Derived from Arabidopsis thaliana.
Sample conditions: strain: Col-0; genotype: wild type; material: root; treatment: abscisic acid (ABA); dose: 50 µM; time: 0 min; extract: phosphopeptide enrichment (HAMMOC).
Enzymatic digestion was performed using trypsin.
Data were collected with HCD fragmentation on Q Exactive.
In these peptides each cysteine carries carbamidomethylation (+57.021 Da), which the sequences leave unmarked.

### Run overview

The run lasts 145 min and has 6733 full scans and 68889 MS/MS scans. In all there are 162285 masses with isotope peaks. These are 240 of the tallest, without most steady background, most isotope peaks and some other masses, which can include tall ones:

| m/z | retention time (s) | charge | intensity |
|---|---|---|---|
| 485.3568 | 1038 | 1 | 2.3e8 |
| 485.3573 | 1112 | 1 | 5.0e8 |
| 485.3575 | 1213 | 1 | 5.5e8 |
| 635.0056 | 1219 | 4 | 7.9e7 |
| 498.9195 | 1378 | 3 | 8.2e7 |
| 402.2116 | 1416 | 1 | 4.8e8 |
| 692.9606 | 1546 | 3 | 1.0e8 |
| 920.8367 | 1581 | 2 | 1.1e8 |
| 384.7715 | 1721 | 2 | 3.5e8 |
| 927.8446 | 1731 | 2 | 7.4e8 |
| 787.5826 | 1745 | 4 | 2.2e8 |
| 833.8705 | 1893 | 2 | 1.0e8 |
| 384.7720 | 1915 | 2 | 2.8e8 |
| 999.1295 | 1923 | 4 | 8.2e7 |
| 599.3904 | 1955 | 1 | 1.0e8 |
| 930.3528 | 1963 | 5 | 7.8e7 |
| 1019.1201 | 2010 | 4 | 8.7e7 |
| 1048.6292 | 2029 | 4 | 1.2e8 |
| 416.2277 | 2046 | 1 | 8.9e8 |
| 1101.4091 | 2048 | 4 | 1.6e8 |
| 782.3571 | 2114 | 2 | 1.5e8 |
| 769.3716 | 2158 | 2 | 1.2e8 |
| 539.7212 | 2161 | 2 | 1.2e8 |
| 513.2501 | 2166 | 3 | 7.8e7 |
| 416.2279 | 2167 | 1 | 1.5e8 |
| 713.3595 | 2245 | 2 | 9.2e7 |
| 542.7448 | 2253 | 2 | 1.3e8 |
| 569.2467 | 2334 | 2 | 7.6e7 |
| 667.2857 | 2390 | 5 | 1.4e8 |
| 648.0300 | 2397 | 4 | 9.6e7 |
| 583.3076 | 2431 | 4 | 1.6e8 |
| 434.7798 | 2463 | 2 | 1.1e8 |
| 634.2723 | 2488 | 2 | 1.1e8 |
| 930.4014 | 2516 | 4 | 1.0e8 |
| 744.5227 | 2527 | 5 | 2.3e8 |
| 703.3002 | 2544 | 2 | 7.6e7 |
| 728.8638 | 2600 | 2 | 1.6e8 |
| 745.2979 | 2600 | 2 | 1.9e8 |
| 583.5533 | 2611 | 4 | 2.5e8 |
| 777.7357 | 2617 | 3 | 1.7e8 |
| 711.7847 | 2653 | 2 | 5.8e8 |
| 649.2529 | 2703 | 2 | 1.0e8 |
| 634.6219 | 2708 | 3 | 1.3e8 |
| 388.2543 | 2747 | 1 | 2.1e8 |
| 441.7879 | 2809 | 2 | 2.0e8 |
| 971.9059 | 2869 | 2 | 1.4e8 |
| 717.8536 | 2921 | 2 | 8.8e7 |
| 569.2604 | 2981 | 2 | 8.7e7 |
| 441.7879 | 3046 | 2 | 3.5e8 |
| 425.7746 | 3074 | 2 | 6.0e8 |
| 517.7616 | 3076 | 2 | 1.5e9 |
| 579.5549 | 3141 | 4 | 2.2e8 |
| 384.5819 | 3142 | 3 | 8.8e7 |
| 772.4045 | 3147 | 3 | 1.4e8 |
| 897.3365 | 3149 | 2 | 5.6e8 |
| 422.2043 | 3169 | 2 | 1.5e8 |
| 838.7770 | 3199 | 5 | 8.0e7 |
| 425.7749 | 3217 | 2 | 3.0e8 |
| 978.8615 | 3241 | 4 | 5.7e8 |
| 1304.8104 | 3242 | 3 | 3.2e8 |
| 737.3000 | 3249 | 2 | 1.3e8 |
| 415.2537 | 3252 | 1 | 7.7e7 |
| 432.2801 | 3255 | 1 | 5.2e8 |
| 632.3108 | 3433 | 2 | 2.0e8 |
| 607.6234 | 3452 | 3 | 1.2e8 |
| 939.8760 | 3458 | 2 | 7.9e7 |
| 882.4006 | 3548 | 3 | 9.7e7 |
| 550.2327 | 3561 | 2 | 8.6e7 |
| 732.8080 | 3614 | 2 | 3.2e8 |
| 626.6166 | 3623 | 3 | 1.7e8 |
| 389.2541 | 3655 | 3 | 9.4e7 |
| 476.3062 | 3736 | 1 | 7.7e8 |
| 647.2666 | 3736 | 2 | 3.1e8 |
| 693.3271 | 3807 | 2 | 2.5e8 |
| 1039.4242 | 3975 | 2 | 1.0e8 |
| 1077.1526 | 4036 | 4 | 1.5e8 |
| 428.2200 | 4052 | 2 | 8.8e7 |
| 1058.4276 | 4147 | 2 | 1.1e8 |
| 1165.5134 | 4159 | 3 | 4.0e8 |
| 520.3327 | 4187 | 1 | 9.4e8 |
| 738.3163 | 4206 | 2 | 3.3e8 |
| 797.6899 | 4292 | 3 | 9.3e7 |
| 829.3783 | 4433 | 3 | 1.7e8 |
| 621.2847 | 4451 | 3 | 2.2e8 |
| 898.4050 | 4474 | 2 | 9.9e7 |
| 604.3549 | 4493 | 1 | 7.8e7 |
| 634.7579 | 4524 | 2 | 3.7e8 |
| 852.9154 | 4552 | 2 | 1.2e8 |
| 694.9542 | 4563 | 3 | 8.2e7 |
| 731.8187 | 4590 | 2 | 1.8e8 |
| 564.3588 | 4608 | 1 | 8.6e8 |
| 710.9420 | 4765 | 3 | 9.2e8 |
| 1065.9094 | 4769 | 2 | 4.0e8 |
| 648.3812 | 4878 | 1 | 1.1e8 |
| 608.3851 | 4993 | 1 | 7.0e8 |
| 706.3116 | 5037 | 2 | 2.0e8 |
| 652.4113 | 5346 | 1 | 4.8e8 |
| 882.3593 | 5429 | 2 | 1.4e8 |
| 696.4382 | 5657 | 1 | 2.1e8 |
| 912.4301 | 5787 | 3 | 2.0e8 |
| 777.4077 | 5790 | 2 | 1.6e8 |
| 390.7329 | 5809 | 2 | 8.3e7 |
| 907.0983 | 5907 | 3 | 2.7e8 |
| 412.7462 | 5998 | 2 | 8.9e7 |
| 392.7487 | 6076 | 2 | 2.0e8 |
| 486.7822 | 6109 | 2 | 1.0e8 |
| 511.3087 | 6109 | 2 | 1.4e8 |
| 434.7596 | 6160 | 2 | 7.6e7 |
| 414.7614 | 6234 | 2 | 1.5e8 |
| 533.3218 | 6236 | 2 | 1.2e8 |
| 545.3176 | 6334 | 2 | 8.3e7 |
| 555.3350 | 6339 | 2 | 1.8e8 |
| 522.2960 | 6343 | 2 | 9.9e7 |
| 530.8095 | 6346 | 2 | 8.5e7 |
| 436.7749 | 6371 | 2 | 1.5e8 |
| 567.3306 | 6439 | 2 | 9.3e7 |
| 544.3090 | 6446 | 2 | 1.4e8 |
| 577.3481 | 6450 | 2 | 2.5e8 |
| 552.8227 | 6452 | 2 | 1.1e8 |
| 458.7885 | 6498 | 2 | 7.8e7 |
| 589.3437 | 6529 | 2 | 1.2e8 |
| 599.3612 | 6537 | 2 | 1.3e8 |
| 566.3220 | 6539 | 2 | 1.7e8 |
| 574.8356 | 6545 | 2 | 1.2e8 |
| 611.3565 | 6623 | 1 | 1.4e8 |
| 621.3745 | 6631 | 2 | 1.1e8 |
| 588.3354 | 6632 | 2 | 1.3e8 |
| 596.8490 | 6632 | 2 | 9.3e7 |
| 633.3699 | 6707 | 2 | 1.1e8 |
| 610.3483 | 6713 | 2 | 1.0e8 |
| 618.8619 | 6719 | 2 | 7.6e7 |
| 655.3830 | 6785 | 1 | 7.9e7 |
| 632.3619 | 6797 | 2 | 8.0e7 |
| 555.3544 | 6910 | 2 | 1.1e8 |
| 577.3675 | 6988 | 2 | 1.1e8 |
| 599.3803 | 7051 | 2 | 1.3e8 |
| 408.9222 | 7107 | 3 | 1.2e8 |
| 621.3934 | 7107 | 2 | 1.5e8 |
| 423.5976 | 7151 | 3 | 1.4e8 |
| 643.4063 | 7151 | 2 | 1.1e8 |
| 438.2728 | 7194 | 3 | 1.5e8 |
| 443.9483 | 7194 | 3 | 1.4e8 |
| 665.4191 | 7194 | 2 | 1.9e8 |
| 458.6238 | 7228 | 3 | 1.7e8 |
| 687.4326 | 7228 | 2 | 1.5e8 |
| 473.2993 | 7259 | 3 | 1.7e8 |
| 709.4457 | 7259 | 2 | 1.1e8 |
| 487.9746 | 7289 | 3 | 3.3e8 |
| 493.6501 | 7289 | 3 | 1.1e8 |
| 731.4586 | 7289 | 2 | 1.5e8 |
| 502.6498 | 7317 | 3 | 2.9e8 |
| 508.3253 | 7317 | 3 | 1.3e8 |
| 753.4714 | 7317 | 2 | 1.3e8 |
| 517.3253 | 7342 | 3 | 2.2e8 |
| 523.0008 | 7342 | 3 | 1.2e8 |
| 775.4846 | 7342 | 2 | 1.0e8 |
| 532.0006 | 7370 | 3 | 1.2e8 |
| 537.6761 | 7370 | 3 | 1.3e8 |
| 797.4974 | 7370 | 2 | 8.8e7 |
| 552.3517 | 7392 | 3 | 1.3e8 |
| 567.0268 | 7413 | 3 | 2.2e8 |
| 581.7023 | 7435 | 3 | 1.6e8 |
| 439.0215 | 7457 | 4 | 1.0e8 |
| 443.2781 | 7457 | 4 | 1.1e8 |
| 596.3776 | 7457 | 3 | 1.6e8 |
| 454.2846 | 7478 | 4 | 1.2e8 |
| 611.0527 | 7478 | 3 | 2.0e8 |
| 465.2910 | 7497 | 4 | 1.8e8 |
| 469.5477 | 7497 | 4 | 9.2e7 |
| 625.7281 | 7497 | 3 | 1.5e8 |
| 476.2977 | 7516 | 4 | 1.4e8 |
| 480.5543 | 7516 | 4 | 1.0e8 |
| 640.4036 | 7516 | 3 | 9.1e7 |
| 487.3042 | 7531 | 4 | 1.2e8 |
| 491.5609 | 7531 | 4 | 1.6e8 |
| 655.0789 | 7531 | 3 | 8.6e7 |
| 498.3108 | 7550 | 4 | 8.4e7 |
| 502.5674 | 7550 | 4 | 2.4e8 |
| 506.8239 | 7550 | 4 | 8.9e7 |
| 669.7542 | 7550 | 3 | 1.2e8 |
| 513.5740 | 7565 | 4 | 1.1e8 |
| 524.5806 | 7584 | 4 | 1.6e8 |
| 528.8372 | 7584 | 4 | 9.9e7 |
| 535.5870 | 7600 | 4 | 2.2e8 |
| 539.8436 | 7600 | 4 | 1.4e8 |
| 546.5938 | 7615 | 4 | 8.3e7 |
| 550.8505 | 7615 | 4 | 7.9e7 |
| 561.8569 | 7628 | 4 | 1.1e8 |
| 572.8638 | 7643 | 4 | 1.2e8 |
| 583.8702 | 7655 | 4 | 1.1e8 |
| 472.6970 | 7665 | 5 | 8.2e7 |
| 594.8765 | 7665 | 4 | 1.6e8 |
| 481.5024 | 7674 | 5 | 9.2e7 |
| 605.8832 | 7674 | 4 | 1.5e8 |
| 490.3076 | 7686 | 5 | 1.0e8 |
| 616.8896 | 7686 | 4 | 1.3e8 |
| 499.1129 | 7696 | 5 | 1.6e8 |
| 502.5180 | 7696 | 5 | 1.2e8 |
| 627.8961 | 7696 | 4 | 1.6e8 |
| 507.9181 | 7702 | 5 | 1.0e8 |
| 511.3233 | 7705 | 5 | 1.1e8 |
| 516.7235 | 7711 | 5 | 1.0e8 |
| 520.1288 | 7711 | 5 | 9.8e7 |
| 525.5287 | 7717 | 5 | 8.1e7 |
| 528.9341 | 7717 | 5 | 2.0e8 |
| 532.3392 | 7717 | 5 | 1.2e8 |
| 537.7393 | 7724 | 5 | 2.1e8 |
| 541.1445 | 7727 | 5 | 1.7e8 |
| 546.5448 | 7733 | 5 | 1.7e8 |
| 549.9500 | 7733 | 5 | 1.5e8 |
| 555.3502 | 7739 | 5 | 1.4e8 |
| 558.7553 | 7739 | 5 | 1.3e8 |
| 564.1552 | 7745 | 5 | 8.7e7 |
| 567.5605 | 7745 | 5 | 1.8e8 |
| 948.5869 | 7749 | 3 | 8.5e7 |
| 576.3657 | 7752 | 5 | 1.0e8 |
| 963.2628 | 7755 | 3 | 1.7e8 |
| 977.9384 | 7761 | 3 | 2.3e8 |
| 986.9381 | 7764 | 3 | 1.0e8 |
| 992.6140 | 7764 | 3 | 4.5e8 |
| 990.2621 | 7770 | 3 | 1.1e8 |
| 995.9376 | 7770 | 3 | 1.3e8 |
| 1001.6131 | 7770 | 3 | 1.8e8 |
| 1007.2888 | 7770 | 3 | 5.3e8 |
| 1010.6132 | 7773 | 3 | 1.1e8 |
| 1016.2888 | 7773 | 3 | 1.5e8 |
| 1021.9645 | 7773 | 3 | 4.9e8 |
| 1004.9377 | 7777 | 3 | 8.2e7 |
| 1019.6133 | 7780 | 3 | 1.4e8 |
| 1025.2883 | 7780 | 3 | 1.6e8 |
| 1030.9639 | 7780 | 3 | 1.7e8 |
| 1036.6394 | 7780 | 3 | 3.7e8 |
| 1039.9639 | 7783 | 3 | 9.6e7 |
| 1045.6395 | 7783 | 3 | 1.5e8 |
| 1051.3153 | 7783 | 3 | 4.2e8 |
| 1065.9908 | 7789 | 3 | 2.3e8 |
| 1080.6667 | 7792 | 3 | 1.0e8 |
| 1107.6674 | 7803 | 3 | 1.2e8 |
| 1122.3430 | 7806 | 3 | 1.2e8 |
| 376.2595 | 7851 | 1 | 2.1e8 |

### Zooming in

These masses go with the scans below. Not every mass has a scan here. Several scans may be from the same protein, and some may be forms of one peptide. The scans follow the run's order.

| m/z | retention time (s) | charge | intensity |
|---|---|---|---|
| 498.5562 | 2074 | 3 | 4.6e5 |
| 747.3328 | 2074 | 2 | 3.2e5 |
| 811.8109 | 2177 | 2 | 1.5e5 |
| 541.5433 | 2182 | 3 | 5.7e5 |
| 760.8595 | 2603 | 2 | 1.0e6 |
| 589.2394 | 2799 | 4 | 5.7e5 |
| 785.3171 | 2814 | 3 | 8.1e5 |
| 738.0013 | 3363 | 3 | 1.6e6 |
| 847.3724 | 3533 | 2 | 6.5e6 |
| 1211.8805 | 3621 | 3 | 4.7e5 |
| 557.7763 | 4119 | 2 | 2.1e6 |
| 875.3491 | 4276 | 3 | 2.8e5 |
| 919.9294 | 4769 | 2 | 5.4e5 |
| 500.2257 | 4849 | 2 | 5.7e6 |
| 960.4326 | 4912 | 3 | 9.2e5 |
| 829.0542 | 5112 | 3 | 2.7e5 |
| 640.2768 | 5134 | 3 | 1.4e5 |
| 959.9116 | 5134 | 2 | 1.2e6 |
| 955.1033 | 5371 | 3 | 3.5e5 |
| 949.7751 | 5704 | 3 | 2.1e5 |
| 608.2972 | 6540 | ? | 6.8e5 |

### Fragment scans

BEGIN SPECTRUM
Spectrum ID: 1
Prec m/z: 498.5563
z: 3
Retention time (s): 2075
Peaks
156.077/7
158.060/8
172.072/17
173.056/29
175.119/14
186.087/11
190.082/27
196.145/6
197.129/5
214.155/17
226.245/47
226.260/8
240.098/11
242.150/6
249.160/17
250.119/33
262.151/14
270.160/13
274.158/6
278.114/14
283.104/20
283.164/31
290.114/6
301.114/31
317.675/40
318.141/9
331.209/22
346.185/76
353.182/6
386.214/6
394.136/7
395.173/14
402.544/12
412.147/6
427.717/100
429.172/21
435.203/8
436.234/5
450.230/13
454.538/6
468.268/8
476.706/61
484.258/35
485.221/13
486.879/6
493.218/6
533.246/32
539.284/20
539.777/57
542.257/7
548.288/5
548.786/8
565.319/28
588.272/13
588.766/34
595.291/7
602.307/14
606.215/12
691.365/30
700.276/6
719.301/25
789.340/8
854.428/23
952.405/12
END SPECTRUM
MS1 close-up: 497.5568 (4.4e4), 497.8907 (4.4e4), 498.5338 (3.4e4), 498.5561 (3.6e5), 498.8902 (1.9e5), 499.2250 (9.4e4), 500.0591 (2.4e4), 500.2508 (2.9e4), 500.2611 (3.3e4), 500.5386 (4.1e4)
Peak annotations:
175.119,y(1)+
331.209,y(3)+
468.268,y(4)+
565.319,y(5)+
283.164,y(5)++
789.340,y(7)+
395.173,y(7)++
952.405,y(8)+
476.706,y(8)++
533.246,y(9)++
173.056,b(2)+
301.114,b(3)+
429.172,b(4)+
542.257,b(5)+
548.288,y(5)-NH3+
317.675,y(6)-H3PO4++
691.365,y(7)-H3PO4+
346.185,y(7)-H3PO4++
854.428,y(8)-H3PO4+
427.717,y(8)-H3PO4++
484.258,y(9)-H3PO4++
588.272,y(10)-H2O++
588.766,y(10)-NH3++
283.104,b(3)-H2O+
412.147,b(4)-NH3+
186.087,int GQ
214.155,int QI-CO
242.150,int QI
Peptide: DGQQIYGS(+79.97)PHGVR - 0.99
Protein: Jacalin-related lectin 17 (JAL17, O80736)

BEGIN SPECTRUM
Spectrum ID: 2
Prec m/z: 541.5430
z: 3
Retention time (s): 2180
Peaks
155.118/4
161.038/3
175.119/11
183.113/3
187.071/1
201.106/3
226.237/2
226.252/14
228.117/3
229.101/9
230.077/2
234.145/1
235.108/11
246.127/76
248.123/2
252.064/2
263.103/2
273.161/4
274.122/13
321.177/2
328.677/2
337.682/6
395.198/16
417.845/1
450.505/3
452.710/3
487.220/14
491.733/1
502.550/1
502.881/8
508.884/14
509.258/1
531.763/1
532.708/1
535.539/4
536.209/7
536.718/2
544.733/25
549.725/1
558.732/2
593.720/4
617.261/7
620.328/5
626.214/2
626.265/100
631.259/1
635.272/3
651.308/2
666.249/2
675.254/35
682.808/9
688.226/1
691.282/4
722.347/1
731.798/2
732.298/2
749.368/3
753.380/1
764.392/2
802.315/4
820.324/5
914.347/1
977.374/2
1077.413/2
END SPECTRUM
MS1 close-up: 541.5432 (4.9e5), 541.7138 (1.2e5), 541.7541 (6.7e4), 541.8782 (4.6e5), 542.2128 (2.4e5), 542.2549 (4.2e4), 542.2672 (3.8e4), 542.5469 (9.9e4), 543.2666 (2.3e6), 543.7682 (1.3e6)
Peak annotations:
175.119,y(1)+
273.161,y(4)++
337.682,y(5)++
395.198,y(6)++
452.710,y(7)++
536.209,y(8)++
593.720,y(9)++
675.254,y(10)++
450.505,y(10)+++
731.798,y(11)++
274.122,b(2)+
328.677,y(5)-H2O++
487.220,y(8)-H3PO4++
544.733,y(9)-H3PO4++
626.265,y(10)-H3PO4++
666.249,y(10)-H2O++
682.808,y(11)-H3PO4++
246.127,a(2)+
508.884,precursor-H3PO4+++
535.539,precursor-H2O+++
732.298,y(11)++ isotope
Peptide: CIYDS(+79.97)DDEVRDR - 0.99
Protein: Coatomer subunit gamma (At4g34450, Q0WW26)

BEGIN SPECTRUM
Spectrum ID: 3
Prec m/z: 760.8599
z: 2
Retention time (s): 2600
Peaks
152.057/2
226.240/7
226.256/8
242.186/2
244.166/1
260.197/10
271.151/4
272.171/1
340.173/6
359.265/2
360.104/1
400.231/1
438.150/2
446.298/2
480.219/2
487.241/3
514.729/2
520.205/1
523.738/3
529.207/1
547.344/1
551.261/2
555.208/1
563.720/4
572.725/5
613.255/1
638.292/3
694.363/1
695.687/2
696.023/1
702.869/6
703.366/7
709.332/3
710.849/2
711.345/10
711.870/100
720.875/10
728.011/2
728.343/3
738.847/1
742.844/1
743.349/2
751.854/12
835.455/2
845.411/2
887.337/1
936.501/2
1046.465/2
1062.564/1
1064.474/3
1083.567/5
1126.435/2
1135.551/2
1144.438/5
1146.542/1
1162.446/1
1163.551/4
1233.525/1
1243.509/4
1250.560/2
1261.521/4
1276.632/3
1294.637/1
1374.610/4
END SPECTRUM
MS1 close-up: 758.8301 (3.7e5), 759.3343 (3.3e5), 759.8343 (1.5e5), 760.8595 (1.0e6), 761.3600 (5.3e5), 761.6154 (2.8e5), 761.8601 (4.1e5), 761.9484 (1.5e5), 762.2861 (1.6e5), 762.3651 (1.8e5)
Peak annotations:
260.197,y(2)+
359.265,y(3)+
446.298,y(4)+
547.344,y(5)+
835.455,y(8)+
936.501,y(9)+
1083.567,y(10)+
1250.560,y(11)+
271.151,b(2)+
438.150,b(3)+
887.337,b(7)+
1162.446,b(10)+
1261.521,b(11)+
1374.610,b(12)+
242.186,y(2)-H2O+
340.173,b(3)-H3PO4+
487.241,b(4)-H3PO4+
529.207,b(9)-H2O++
1064.474,b(10)-H3PO4+
1144.438,b(10)-H2O+
572.725,b(10)-H2O++
1163.551,b(11)-H3PO4+
1243.509,b(11)-H2O+
1276.632,b(12)-H3PO4+
1233.525,a(11)+
711.870,precursor-H3PO4++
751.854,precursor-H2O++
Peptide: RNS(+79.97)FTSNSTSVLK - 0.99
Protein: Microtubule-associated protein 70-1 (MAP70.1, Q9C9X0)

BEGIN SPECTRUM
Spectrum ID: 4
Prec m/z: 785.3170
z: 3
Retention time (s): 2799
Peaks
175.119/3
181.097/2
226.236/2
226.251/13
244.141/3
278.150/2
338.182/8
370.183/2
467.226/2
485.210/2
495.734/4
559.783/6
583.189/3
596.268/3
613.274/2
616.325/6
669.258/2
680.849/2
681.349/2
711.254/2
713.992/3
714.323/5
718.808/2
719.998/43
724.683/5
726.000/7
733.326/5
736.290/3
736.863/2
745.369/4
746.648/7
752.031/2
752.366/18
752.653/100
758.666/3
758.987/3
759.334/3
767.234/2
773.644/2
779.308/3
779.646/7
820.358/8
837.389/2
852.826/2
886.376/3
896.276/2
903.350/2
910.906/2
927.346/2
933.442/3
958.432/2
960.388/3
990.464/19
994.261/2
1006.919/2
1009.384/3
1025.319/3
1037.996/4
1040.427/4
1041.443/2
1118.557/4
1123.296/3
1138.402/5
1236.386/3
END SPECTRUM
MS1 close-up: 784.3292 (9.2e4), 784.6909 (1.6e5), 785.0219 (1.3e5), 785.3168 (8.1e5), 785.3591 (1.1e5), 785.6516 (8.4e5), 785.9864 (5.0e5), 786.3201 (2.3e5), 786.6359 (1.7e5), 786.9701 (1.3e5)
Peak annotations:
175.119,y(1)+
338.182,y(2)+
467.226,y(3)+
596.268,y(4)+
733.326,y(5)+
820.358,y(6)+
933.442,y(7)+
990.464,y(8)+
495.734,y(8)++
1118.557,y(9)+
559.783,y(9)++
616.325,y(10)++
680.849,y(11)++
745.369,y(12)++
886.376,y(14)++
244.141,b(2)+
583.189,b(5)+
994.261,b(8)+
1123.296,b(9)+
1236.386,b(10)+
711.254,b(12)++
837.389,y(14)-H3PO4++
1006.919,y(17)-H3PO4++
370.183,b(4)-H3PO4+
485.210,b(5)-H3PO4+
767.234,b(7)-H3PO4+
896.276,b(8)-H3PO4+
1025.319,b(9)-H3PO4+
1138.402,b(10)-H3PO4+
718.808,b(13)-H3PO4++
752.653,precursor-H3PO4+++
779.308,precursor-H2O+++
779.646,precursor-NH3+++
681.349,y(11)++ isotope
Peptide: RSGS(+79.97)DS(+79.97)DEELKGLSHEEYR - 0.90; else RS(+79.97)GSDS(+79.97)DEELKGLSHEEYR - 0.10
These differ only in where the modification sits.
Protein: AT4g02720/T10P11_1 (MAS2, Q8S9I4)

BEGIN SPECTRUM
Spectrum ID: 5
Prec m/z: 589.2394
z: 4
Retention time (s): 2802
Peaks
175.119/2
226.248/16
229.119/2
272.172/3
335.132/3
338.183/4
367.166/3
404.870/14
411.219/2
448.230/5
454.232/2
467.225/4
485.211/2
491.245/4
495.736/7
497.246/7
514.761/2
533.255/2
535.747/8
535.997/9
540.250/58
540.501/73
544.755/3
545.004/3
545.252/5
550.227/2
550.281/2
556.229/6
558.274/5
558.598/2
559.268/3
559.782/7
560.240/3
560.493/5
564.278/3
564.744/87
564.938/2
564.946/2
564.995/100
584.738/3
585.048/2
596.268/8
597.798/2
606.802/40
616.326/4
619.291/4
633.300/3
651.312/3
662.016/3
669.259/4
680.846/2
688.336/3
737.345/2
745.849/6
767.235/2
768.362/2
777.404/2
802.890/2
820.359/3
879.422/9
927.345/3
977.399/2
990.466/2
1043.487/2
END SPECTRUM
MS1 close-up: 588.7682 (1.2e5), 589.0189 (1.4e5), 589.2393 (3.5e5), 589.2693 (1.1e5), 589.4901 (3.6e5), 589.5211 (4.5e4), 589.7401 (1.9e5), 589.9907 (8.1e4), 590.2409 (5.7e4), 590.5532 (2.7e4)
Peak annotations:
175.119,y(1)+
338.183,y(2)+
467.225,y(3)+
596.268,y(4)+
367.166,y(5)++
820.359,y(6)+
990.466,y(8)+
495.736,y(8)++
559.782,y(9)++
616.326,y(10)++
411.219,y(10)+++
680.846,y(11)++
454.232,y(11)+++
497.246,y(12)+++
485.211,b(5)-H3PO4+
767.235,b(7)-H3PO4+
564.744,precursor-H3PO4++++
584.738,precursor-H2O++++
564.995,precursor-H3PO4++++ isotope
Peptide: RS(+79.97)GSDS(+79.97)DEELKGLSHEEYR - 0.50; else RSGS(+79.97)DS(+79.97)DEELKGLSHEEYR - 0.45
These differ only in where the modification sits.
Protein: AT4g02720/T10P11_1 (MAS2, Q8S9I4)

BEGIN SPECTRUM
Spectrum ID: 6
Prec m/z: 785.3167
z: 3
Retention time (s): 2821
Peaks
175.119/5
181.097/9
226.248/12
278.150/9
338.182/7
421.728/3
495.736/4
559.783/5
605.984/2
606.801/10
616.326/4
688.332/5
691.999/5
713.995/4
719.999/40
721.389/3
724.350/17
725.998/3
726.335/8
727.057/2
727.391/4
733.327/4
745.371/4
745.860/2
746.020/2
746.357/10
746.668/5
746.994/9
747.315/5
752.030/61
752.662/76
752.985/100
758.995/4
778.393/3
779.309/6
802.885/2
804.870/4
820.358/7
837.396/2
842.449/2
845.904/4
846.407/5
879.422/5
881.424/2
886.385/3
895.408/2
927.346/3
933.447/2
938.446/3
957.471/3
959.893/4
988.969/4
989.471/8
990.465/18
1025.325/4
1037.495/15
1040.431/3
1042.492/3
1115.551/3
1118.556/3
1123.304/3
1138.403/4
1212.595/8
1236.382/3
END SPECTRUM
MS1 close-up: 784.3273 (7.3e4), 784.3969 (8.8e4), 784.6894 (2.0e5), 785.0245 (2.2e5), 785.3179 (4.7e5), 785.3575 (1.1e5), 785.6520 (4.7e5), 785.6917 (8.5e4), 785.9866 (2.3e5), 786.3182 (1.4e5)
Same precursor as scan 4 and at about the same time. A modification may sit on another residue here, which would move the fragments between the two sites. The peaks in common include that scan's y(7)+, y(8)+, y(8)++, y(9)+, y(9)++, y(10)++, y(12)++ and y(14)++.
Peak annotations:
175.119,y(1)+
338.182,y(2)+
733.327,y(5)+
820.358,y(6)+
933.447,y(7)+
990.465,y(8)+
495.736,y(8)++
1118.556,y(9)+
559.783,y(9)++
616.326,y(10)++
745.371,y(12)++
802.885,y(13)++
886.385,y(14)++
1123.304,b(9)+
1236.382,b(10)+
837.396,y(14)-H3PO4++
1025.325,b(9)-H3PO4+
1138.403,b(10)-H3PO4+
959.893,b(17)-H3PO4++
752.662,precursor-H3PO4+++
779.309,precursor-H2O+++
Peptide: RS(+79.97)GSDS(+79.97)DEELKGLSHEEYR - 0.60; else RSGS(+79.97)DS(+79.97)DEELKGLSHEEYR - 0.35; else RS(+79.97)GS(+79.97)DSDEELKGLSHEEYR - 0.05
These differ only in where the modification sits.
Protein: AT4g02720/T10P11_1 (MAS2, Q8S9I4)

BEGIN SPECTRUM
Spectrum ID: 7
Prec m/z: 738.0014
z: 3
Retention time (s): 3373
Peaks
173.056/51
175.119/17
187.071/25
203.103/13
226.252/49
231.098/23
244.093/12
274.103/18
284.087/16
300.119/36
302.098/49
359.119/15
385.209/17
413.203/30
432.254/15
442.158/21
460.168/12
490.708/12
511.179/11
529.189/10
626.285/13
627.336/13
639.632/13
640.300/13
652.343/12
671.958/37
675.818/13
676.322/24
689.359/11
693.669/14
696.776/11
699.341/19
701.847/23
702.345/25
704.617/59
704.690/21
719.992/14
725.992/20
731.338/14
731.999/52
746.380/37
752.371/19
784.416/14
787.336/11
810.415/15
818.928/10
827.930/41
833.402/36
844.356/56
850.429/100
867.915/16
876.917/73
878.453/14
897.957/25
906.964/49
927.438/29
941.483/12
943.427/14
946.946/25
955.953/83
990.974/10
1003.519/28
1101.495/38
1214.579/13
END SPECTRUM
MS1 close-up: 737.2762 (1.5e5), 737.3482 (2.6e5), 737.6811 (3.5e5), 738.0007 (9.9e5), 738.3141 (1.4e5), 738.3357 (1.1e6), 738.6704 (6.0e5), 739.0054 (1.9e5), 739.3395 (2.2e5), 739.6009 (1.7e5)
Peak annotations:
175.119,y(1)+
432.254,y(4)+
787.336,y(7)+
844.356,y(8)+
943.427,y(9)+
1101.495,y(11)+
1214.579,y(12)+
676.322,y(13)++
833.402,y(16)++
876.917,y(17)++
927.438,y(18)++
955.953,y(19)++
173.056,b(2)+
302.098,b(3)+
359.119,b(4)+
460.168,b(5)+
689.359,y(7)-H3PO4+
746.380,y(8)-H3PO4+
1003.519,y(11)-H3PO4+
627.336,y(13)-H3PO4++
784.416,y(16)-H3PO4++
827.930,y(17)-H3PO4++
867.915,y(17)-H2O++
878.453,y(18)-H3PO4++
906.964,y(19)-H3PO4++
946.946,y(19)-H2O++
284.087,b(3)-H2O+
442.158,b(5)-H2O+
529.189,b(6)-H2O+
490.708,b(10)-H2O++
626.285,b(13)-H2O++
675.818,b(14)-H2O++
274.103,a(3)+
731.999,precursor-H2O+++
187.071,int GE
244.093,int GEG
Peptide: DGEGTSSVQHIGTVGSTS(+79.97)GSLR - 0.50; else DGEGTSSVQHIGTVGS(+79.97)TSGSLR - 0.25; else DGEGTSSVQHIGTVGST(+79.97)SGSLR - 0.15
These differ only in where the modification sits.
Protein: E3 ubiquitin-protein ligase ATL31 (ATL31, Q8LGA5)

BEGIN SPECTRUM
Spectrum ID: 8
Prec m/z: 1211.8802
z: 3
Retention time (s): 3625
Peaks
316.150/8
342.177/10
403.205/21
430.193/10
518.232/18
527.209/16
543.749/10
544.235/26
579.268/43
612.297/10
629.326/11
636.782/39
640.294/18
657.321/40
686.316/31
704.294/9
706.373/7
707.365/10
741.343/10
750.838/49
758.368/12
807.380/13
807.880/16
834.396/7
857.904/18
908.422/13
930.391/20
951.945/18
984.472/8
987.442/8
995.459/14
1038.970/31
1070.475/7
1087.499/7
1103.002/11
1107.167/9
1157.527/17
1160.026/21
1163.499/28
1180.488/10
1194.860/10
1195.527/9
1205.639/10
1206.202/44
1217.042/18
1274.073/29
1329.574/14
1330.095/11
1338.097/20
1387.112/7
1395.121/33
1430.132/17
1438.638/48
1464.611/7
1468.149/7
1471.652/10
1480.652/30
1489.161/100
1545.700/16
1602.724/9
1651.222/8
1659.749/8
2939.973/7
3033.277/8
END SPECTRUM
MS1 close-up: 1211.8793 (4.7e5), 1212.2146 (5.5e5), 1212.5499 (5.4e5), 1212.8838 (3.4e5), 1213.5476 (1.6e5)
Peak annotations:
403.205,y(3)+
518.232,y(4)+
704.294,y(6)+
930.391,y(8)+
543.749,y(9)++
1157.527,y(10)+
579.268,y(10)++
636.782,y(11)++
686.316,y(12)++
750.838,y(13)++
807.380,y(14)++
857.904,y(15)++
908.422,y(16)++
951.945,y(17)++
995.459,y(18)++
1038.970,y(19)++
1103.002,y(20)++
1160.026,y(21)++
1217.042,y(22)++
1274.073,y(23)++
1338.097,y(24)++
1395.121,y(25)++
1438.638,y(26)++
1489.161,y(27)++
1545.700,y(28)++
1602.724,y(29)++
1659.749,y(30)++
316.150,b(3)+
430.193,b(4)+
544.235,b(5)+
657.321,b(6)+
758.368,b(7)+
1087.499,b(10)+
1329.574,y(24)-NH3++
1430.132,y(26)-NH3++
1480.652,y(27)-NH3++
1651.222,y(30)-NH3++
527.209,b(5)-NH3+
640.294,b(6)-NH3+
741.343,b(7)-NH3+
1070.475,b(10)-NH3+
629.326,a(6)+
1206.202,precursor-NH3+++
342.177,int INN
807.880,y(14)++ isotope
Peptide: SDINNITSNQNNNQSSSTTLEVDARPEADDNNR - 0.99
Protein: Transcription factor TGA3 (TGA3, Q39234)

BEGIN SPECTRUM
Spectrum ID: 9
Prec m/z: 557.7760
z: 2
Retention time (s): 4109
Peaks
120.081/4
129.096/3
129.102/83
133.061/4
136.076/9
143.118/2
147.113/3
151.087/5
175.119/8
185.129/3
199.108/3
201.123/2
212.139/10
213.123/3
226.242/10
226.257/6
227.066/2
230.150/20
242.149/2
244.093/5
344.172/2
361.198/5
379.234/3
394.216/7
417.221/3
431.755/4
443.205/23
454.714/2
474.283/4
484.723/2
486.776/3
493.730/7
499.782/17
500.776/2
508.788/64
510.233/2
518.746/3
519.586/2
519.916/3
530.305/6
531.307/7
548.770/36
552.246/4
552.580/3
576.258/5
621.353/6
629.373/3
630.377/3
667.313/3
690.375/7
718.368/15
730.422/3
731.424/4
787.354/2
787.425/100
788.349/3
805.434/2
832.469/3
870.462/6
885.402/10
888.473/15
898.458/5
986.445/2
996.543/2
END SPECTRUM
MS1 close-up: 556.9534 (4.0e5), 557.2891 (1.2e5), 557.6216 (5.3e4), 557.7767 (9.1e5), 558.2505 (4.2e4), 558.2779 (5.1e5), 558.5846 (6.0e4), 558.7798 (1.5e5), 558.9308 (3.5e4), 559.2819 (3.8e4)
Peak annotations:
175.119,y(1)+
361.198,y(2)+
474.283,y(3)+
621.353,y(4)+
788.349,y(5)+
885.402,y(6)+
443.205,y(6)++
986.445,y(7)+
493.730,y(7)++
230.150,b(2)+
344.172,y(2)-NH3+
690.375,y(5)-H3PO4+
787.425,y(6)-H3PO4+
394.216,y(6)-H3PO4++
888.473,y(7)-H3PO4+
484.723,y(7)-H2O++
212.139,b(2)-H2O+
213.123,b(2)-NH3+
508.788,precursor-H3PO4++
548.770,precursor-H2O++
199.108,int TP
120.081,imm. F
Peptide: KTPS(+79.97)FLWR - 0.99
Protein: E3 ubiquitin-protein ligase ATL31 (ATL31, Q8LGA5) (or a close relative)
Likely interfering peptide: DQSTLQYTTVINQR/3 at m/z 556.28, with b(2)+ 244.093, y(3)+ 417.221, y(4)+ 530.305, y(5)+ 629.373, y(6)+ 730.422

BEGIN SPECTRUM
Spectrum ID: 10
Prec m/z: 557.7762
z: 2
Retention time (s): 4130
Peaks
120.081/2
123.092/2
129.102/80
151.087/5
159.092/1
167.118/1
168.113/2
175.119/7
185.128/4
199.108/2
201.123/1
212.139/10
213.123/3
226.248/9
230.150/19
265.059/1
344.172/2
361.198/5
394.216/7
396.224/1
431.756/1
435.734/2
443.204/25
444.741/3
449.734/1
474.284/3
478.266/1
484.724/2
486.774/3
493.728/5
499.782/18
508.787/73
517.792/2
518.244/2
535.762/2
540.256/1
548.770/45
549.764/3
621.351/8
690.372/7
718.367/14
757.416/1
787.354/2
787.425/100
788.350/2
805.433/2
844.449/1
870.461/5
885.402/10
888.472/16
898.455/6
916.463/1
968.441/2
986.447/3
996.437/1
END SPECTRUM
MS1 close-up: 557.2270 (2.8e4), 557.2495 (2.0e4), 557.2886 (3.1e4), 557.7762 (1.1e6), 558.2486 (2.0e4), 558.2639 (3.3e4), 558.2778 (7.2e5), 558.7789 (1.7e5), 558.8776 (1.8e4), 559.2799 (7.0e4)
Same precursor as scan 9 and at about the same time. The peaks in common include that scan's y(2)+, y(3)+, y(4)+, y(5)+, y(6)+, y(6)++, y(7)+ and y(7)++.
Peak annotations:
175.119,y(1)+
361.198,y(2)+
474.284,y(3)+
621.351,y(4)+
788.350,y(5)+
885.402,y(6)+
443.204,y(6)++
986.447,y(7)+
493.728,y(7)++
230.150,b(2)+
344.172,y(2)-NH3+
690.372,y(5)-H3PO4+
787.425,y(6)-H3PO4+
394.216,y(6)-H3PO4++
888.472,y(7)-H3PO4+
968.441,y(7)-H2O+
444.741,y(7)-H3PO4++
484.724,y(7)-H2O++
212.139,b(2)-H2O+
213.123,b(2)-NH3+
396.224,b(4)-H3PO4+
508.787,precursor-H3PO4++
548.770,precursor-H2O++
199.108,int TP
265.059,int PS(+79.97)
120.081,imm. F
159.092,imm. W
Peptide: KTPS(+79.97)FLWR - 0.99
Protein: E3 ubiquitin-protein ligase ATL31 (ATL31, Q8LGA5) (or a close relative)

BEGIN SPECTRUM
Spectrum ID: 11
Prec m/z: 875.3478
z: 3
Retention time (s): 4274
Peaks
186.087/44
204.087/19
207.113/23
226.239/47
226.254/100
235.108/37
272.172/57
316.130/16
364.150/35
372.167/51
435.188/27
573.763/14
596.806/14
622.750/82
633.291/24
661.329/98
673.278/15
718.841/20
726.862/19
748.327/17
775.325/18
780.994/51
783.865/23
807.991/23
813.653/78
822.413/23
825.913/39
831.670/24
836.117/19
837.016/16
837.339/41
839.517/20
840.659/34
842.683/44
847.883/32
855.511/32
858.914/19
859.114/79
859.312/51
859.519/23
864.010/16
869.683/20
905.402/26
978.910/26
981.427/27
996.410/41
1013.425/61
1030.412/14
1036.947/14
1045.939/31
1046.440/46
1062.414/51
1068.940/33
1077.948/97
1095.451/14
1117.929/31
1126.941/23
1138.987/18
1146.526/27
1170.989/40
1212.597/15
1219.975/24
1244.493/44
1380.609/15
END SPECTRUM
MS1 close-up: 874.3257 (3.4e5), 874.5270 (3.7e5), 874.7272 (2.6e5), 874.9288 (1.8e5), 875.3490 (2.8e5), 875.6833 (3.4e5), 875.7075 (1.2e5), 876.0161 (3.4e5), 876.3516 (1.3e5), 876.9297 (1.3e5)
Peak annotations:
822.413,y(7)+
596.806,y(10)++
661.329,y(11)++
718.841,y(12)++
847.883,y(14)++
905.402,y(15)++
978.910,y(16)++
1062.414,y(17)++
1126.941,y(18)++
1219.975,y(19)++
813.653,y(19)+++
186.087,b(2)+
372.167,b(3)+
1013.425,y(17)-H3PO4++
1030.412,y(17)-CH4SO++
1077.948,y(18)-H3PO4++
1117.929,y(18)-H2O++
1170.989,y(19)-H3PO4++
842.683,precursor-H3PO4+++
Peptide: NAWES(+79.97)M(+15.99)DEEDERVDEYGLGQR - 0.99
Protein: Coatomer subunit gamma (At4g34450, Q0WW26)

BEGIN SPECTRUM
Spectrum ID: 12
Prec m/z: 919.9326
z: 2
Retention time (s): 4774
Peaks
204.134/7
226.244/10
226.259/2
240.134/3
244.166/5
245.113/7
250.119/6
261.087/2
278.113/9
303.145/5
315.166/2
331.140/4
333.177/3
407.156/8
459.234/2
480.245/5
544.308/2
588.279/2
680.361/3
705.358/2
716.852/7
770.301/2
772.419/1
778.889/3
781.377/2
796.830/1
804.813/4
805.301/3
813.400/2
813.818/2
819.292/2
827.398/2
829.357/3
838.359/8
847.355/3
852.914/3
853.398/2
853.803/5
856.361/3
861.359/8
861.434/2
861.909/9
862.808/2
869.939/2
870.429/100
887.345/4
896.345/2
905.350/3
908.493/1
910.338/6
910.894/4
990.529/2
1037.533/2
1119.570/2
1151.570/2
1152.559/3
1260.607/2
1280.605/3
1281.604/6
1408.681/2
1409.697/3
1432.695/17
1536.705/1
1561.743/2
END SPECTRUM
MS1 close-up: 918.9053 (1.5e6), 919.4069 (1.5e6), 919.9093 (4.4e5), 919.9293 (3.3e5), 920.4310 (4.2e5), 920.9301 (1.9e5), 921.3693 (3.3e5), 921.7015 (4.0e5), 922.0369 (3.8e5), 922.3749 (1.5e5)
Peak annotations:
244.166,y(2)+
544.308,y(5)+
772.419,y(7)+
990.529,y(9)+
1119.570,y(10)+
1432.695,y(13)+
716.852,y(13)++
1561.743,y(14)+
781.377,y(14)++
278.113,b(2)+
407.156,b(3)+
261.087,b(2)-NH3+
250.119,a(2)+
Peptide: NYEPSEEAFDINSVPK - 0.90
Protein: Coatomer subunit gamma (At4g34450, Q0WW26)

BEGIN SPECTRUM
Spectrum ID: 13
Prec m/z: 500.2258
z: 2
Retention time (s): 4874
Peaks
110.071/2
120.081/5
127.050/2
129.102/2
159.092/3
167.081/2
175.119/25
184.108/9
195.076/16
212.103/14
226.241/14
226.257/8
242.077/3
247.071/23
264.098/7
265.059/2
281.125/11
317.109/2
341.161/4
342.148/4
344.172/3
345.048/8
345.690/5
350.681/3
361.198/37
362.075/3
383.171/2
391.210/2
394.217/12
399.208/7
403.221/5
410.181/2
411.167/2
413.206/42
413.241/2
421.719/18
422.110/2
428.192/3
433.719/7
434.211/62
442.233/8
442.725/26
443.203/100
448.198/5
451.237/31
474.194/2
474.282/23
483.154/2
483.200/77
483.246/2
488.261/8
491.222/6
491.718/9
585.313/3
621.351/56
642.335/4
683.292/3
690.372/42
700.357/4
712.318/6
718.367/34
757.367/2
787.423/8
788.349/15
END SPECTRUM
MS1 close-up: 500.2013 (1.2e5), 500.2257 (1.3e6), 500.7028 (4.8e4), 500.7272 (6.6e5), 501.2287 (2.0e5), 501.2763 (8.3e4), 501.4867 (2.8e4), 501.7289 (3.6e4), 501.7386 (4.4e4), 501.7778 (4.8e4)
Peak annotations:
175.119,y(1)+
361.198,y(2)+
474.282,y(3)+
621.351,y(4)+
788.349,y(5)+
443.203,y(6)++
212.103,b(2)+
344.172,y(2)-NH3+
690.372,y(5)-H3PO4+
345.690,y(5)-H3PO4++
787.423,y(6)-H3PO4+
394.217,y(6)-H3PO4++
195.076,b(2)-NH3+
281.125,b(3)-H3PO4+
362.075,b(3)-NH3+
428.192,b(4)-H3PO4+
184.108,a(2)+
451.237,precursor-H3PO4++
491.222,precursor-H2O++
491.718,precursor-NH3++
265.059,int PS(+79.97)
120.081,imm. F
159.092,imm. W
Peptide: NPS(+79.97)FLWR - 0.99
Protein: E3 ubiquitin-protein ligase ATL31 (ATL31, Q8LGA5)

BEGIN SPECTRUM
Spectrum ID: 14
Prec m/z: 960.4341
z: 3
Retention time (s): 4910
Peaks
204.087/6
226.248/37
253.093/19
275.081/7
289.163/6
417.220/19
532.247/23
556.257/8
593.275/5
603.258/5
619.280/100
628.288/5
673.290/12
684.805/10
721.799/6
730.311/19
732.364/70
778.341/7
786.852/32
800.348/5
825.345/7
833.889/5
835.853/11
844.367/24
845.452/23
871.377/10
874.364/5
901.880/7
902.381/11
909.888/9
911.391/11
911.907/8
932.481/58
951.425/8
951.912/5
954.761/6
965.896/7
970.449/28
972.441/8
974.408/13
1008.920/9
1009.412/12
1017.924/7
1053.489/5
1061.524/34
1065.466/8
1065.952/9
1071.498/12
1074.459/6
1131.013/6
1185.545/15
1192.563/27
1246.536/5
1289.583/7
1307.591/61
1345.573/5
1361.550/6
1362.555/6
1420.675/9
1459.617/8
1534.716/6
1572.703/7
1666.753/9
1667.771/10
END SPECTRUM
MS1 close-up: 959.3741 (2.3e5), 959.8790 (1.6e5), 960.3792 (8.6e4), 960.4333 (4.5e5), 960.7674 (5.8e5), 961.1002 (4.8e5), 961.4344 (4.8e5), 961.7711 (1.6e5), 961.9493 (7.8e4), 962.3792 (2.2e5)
Peak annotations:
289.163,y(2)+
417.220,y(3)+
532.247,y(4)+
619.280,y(5)+
732.364,y(6)+
845.452,y(7)+
932.481,y(8)+
1061.524,y(9)+
1192.563,y(10)+
1307.591,y(11)+
1420.675,y(12)+
1534.716,y(13)+
556.257,b(5)+
800.348,b(7)+
871.377,b(8)+
970.449,b(9)+
1071.498,b(10)+
1185.545,b(11)+
593.275,b(11)++
1345.573,b(12)+
673.290,b(12)++
1459.617,b(13)+
730.311,b(13)++
1572.703,b(14)+
786.852,b(14)++
844.367,b(15)++
909.888,b(16)++
974.408,b(17)++
1017.924,b(18)++
1074.459,b(19)++
1131.013,b(20)++
1289.583,y(11)-H2O+
1053.489,b(10)-H2O+
721.799,b(13)-NH3++
778.341,b(14)-NH3++
835.853,b(15)-NH3++
965.896,b(17)-NH3++
1008.920,b(18)-H2O++
1009.412,b(18)-NH3++
1065.466,b(19)-H2O++
1065.952,b(19)-NH3++
954.761,precursor-NH3+++
275.081,int NC
Peptide: VAM(+15.99)THPM(+15.99)AVTNCNIDMESLISDQNR - 0.99
Protein: Coatomer subunit gamma (At4g34450, Q0WW26)

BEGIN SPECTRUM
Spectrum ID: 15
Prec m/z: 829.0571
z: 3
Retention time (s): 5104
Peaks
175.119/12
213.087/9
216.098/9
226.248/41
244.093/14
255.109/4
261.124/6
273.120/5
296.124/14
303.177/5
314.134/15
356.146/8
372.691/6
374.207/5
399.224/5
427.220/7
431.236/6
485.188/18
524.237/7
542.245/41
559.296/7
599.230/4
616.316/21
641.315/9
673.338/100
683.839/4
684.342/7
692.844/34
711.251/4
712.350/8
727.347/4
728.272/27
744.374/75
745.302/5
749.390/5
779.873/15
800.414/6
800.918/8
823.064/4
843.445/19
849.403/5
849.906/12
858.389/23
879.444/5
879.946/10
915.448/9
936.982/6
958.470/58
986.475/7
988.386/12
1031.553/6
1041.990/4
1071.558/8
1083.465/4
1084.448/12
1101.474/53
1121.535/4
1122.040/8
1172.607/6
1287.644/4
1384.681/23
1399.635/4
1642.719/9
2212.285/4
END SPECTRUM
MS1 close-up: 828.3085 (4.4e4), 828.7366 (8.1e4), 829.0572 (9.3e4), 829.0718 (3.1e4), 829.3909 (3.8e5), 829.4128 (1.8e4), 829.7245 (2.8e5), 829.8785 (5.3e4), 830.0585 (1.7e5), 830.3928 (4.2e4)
Peak annotations:
175.119,y(1)+
303.177,y(2)+
431.236,y(3)+
559.296,y(4)+
616.316,y(5)+
673.338,y(6)+
744.374,y(7)+
372.691,y(7)++
843.445,y(8)+
958.470,y(9)+
1071.558,y(10)+
1172.607,y(11)+
1384.681,y(13)+
692.844,y(13)++
749.390,y(14)++
879.444,y(16)++
1121.535,y(20)++
244.093,b(2)+
599.230,b(5)+
728.272,b(6)+
988.386,b(8)+
1101.474,b(9)+
1642.719,b(14)+
727.347,y(7)-NH3+
683.839,y(13)-H2O++
711.251,b(6)-NH3+
1083.465,b(9)-H2O+
1084.448,b(9)-NH3+
216.098,a(2)+
213.087,int PD
261.124,int PY
296.124,int PDT-H2O
314.134,int PDT
356.146,int EPE
374.207,int PYL
399.224,int IDVA
427.220,int LPDT
485.188,int EPEE
542.245,int PDTID
641.315,int PDTIDV
745.302,int PEEEPY
684.342,y(13)-H2O++ isotope
879.946,y(16)++ isotope
1122.040,y(20)++ isotope
Peptide: NEPEEEPYLPDTIDVAGGQQQR - 0.99
Protein: Ras-related protein RABG3d (RABG3D, Q9C820)

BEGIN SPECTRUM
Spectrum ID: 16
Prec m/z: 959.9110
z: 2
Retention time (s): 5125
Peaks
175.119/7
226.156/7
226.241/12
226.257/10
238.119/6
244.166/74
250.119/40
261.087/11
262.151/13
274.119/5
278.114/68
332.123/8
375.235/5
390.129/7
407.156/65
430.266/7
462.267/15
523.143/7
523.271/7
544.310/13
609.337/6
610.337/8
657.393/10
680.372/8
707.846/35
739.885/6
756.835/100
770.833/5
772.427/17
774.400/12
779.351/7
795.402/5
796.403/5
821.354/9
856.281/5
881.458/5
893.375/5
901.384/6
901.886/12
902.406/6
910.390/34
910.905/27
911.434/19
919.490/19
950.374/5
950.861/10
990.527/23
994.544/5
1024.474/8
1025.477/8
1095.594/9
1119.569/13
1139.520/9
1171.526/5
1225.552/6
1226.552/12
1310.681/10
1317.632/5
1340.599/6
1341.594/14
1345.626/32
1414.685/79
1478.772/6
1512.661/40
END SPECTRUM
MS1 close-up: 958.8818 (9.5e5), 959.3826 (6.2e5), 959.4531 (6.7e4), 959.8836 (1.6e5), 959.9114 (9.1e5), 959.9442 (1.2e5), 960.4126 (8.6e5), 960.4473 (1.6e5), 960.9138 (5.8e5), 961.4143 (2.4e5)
Compared with scan 12, this peptide measures about 79.96 Da heavier. The peaks in common include scan 12's b(2)+, b(3)+, y(2)+, y(5)+, y(7)+, y(9)+ and y(10)+. Moved by the same mass, divided by the ion's charge: scan 12's y(13)+ to 1512.661, y(13)++ to 756.835, y(14)++ to 821.354.
Peak annotations:
244.166,y(2)+
430.266,y(4)+
544.310,y(5)+
657.393,y(6)+
772.427,y(7)+
919.490,y(8)+
990.527,y(9)+
1119.569,y(10)+
1512.661,y(13)+
756.835,y(13)++
821.354,y(14)++
278.114,b(2)+
407.156,b(3)+
226.156,y(2)-H2O+
1317.632,y(12)-H3PO4+
1414.685,y(13)-H3PO4+
707.846,y(13)-H3PO4++
261.087,b(2)-NH3+
390.129,b(3)-NH3+
250.119,a(2)+
523.143,int EPS(+79.97)E
Peptide: NYEPS(+79.97)EEAFDINSVPK - 0.99
Protein: Coatomer subunit gamma (At4g34450, Q0WW26)

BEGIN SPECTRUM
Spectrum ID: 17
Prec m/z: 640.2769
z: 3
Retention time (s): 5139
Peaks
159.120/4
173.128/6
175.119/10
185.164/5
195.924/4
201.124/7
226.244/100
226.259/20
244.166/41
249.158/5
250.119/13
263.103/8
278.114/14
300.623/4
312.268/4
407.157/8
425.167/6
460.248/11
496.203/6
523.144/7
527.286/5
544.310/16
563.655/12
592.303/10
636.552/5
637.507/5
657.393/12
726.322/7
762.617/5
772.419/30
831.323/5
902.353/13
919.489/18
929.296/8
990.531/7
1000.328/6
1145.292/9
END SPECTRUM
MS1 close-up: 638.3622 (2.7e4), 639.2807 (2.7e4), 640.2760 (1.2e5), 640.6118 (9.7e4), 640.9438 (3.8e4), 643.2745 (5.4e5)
The same neutral mass as scan 16, at another charge and at about the same time. Shared peaks include scan 16's b(2)+, b(3)+, y(2)+, y(5)+, y(6)+, y(7)+, y(8)+ and y(9)+.
Peak annotations:
244.166,y(2)+
544.310,y(5)+
657.393,y(6)+
772.419,y(7)+
919.489,y(8)+
460.248,y(8)++
990.531,y(9)+
278.114,b(2)+
407.157,b(3)+
929.296,b(7)+
1000.328,b(8)+
527.286,y(5)-NH3+
831.323,b(7)-H3PO4+
902.353,b(8)-H3PO4+
250.119,a(2)+
263.103,int FD
523.144,int EPS(+79.97)E
Peptide: NYEPS(+79.97)EEAFDINSVPK - 0.99
Protein: Coatomer subunit gamma (At4g34450, Q0WW26)

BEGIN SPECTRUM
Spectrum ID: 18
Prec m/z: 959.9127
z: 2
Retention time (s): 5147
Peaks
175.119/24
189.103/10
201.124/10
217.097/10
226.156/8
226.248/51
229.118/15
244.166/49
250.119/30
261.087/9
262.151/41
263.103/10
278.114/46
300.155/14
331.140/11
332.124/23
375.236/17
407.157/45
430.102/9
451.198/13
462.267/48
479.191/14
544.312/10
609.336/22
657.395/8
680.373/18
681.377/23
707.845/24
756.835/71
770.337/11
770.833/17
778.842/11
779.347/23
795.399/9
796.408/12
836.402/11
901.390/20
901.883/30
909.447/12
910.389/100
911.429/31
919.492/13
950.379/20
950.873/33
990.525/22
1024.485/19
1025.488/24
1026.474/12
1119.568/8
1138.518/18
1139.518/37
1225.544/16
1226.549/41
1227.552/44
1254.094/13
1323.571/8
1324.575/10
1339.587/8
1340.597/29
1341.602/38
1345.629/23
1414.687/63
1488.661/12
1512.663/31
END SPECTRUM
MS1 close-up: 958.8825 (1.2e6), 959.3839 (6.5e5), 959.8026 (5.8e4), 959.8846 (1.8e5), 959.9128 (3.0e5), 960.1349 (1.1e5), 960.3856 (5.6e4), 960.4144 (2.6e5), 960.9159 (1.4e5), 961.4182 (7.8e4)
The same neutral mass as scan 17, at another charge and at about the same time. Recurring here: scan 17's b(2)+, b(3)+, y(2)+, y(5)+, y(6)+, y(8)+ and y(9)+.
Peak annotations:
244.166,y(2)+
544.312,y(5)+
657.395,y(6)+
919.492,y(8)+
990.525,y(9)+
1119.568,y(10)+
1512.663,y(13)+
756.835,y(13)++
278.114,b(2)+
407.157,b(3)+
226.156,y(2)-H2O+
1414.687,y(13)-H3PO4+
707.845,y(13)-H3PO4++
261.087,b(2)-NH3+
250.119,a(2)+
Peptide: NYEPS(+79.97)EEAFDINSVPK - 0.99
Protein: Coatomer subunit gamma (At4g34450, Q0WW26)

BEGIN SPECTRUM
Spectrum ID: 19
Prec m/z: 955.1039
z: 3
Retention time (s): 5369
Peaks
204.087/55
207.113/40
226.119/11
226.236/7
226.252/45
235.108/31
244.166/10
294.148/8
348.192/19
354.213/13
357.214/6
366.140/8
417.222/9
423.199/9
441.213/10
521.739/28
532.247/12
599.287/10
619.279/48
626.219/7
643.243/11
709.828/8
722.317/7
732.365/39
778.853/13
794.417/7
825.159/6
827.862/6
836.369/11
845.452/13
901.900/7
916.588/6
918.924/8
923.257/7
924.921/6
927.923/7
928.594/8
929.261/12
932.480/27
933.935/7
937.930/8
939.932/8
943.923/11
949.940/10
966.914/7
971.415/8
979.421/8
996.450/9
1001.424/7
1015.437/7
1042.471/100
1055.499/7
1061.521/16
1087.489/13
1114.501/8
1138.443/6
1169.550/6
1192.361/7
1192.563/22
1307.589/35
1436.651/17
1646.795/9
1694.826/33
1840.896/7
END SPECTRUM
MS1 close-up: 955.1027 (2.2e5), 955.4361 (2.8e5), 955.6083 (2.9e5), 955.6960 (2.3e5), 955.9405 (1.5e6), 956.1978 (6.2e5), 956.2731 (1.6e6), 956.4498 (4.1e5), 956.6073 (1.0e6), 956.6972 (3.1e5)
Against scan 14, the neutral mass is about 15.99 Da lighter. The peaks in common include scan 14's y(4)+, y(5)+, y(6)+, y(7)+, y(8)+, y(9)+, y(10)+ and y(11)+. Moved by the same mass, divided by the ion's charge: scan 14's b(10)+ to 1055.499, b(11)+ to 1169.550, b(13)++ to 722.317, b(14)++ to 778.853, b(15)++ to 836.369.
Peak annotations:
417.222,y(3)+
532.247,y(4)+
619.279,y(5)+
732.365,y(6)+
845.452,y(7)+
932.480,y(8)+
1061.521,y(9)+
1192.563,y(10)+
1307.589,y(11)+
1055.499,b(10)+
1169.550,b(11)+
722.317,b(13)++
778.853,b(14)++
836.369,b(15)++
996.450,y(17)-NH3++
827.862,b(15)-NH3++
1114.501,b(20)-NH3++
Peptide: VAMTHPM(+15.99)AVTNCNIDMESLISDQNR - 0.50; else VAM(+15.99)THPMAVTNCNIDMESLISDQNR - 0.45
These differ only in where the modification sits.
Protein: Coatomer subunit gamma (At4g34450, Q0WW26)

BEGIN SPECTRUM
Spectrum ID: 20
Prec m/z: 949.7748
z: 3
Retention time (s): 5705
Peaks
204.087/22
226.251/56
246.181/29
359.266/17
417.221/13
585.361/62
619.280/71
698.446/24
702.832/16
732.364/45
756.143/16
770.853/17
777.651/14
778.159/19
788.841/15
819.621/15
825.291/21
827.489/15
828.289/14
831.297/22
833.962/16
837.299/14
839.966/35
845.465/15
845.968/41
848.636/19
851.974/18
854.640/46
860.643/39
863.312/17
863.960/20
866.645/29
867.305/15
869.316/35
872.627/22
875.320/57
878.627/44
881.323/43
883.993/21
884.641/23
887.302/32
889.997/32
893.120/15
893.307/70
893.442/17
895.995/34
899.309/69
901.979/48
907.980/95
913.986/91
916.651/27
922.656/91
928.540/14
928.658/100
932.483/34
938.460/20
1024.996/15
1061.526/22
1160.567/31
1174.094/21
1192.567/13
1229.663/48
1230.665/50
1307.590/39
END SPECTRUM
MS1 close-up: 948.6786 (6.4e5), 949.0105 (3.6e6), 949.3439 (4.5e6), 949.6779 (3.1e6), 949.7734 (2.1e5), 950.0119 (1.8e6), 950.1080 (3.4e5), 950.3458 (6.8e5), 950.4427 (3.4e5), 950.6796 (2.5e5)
Against scan 14, the neutral mass is about 31.98 Da lighter. The peaks in common include that scan's y(3)+, y(5)+, y(6)+, y(8)+, y(9)+, y(10)+ and y(11)+. Shifted by that mass, divided by the ion's charge: that scan's b(9)+ to 938.460, b(14)++ to 770.853.
Peak annotations:
417.221,y(3)+
619.280,y(5)+
732.364,y(6)+
932.483,y(8)+
1061.526,y(9)+
1192.567,y(10)+
1307.590,y(11)+
938.460,b(9)+
770.853,b(14)++
Peptide: VAMTHPMAVTNCNIDMESLISDQNR - 0.90
Protein: Coatomer subunit gamma (At4g34450, Q0WW26)

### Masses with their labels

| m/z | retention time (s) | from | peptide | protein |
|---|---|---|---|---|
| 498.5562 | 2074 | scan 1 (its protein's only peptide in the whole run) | DGQQIYGS(+79.97)PHGVR | JAL17 (rests on one peptide) |
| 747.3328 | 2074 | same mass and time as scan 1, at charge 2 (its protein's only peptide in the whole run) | DGQQIYGS(+79.97)PHGVR | JAL17 (rests on one peptide) |
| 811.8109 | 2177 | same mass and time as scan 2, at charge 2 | CIYDS(+79.97)DDEVRDR | At4g34450 |
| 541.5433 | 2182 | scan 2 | CIYDS(+79.97)DDEVRDR | At4g34450 |
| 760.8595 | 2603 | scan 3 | RNS(+79.97)FTSNSTSVLK | MAP70.1 |
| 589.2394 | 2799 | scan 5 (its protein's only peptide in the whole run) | RS(+79.97)GSDS(+79.97)DEELKGLSHEEYR (site uncertain) | MAS2 (rests on one peptide) |
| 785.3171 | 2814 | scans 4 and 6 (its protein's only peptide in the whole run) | RSGS(+79.97)DS(+79.97)DEELKGLSHEEYR (site uncertain) | MAS2 (rests on one peptide) |
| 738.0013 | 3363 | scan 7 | DGEGTSSVQHIGTVGSTS(+79.97)GSLR (site uncertain) | ATL31 |
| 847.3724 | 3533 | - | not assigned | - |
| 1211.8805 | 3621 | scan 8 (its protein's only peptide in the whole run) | SDINNITSNQNNNQSSSTTLEVDARPEADDNNR | TGA3 (rests on one peptide) |
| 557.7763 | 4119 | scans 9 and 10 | KTPS(+79.97)FLWR | ATL31 (or a close relative) |
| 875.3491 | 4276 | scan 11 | NAWES(+79.97)M(+15.99)DEEDERVDEYGLGQR | At4g34450 |
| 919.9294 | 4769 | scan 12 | NYEPSEEAFDINSVPK | At4g34450 |
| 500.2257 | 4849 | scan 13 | NPS(+79.97)FLWR | ATL31 |
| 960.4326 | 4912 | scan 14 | VAM(+15.99)THPM(+15.99)AVTNCNIDMESLISDQNR | At4g34450 |
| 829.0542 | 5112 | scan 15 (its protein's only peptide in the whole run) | NEPEEEPYLPDTIDVAGGQQQR | RABG3D (rests on one peptide) |
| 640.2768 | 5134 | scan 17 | NYEPS(+79.97)EEAFDINSVPK | At4g34450 |
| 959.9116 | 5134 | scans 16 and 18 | NYEPS(+79.97)EEAFDINSVPK | At4g34450 |
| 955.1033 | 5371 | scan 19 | VAMTHPM(+15.99)AVTNCNIDMESLISDQNR (site uncertain) | At4g34450 |
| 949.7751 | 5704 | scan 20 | VAMTHPMAVTNCNIDMESLISDQNR | At4g34450 |
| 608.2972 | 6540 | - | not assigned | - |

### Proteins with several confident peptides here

- Scans 2, 11, 12, 14, 16, 17, 18, 19 and 20: 4 peptides of Coatomer subunit gamma (At4g34450, Q0WW26). These scans cover residues 319-343, 521-532, 573-588 and 782-802 of its 886 residues.
- Scans 7, 9, 10 and 13: 3 peptides of E3 ubiquitin-protein ligase ATL31 (ATL31, Q8LGA5). These scans cover residues 277-284, 322-328 and 344-365 of its 368 residues. 1 of the peptides could also come from a close relative.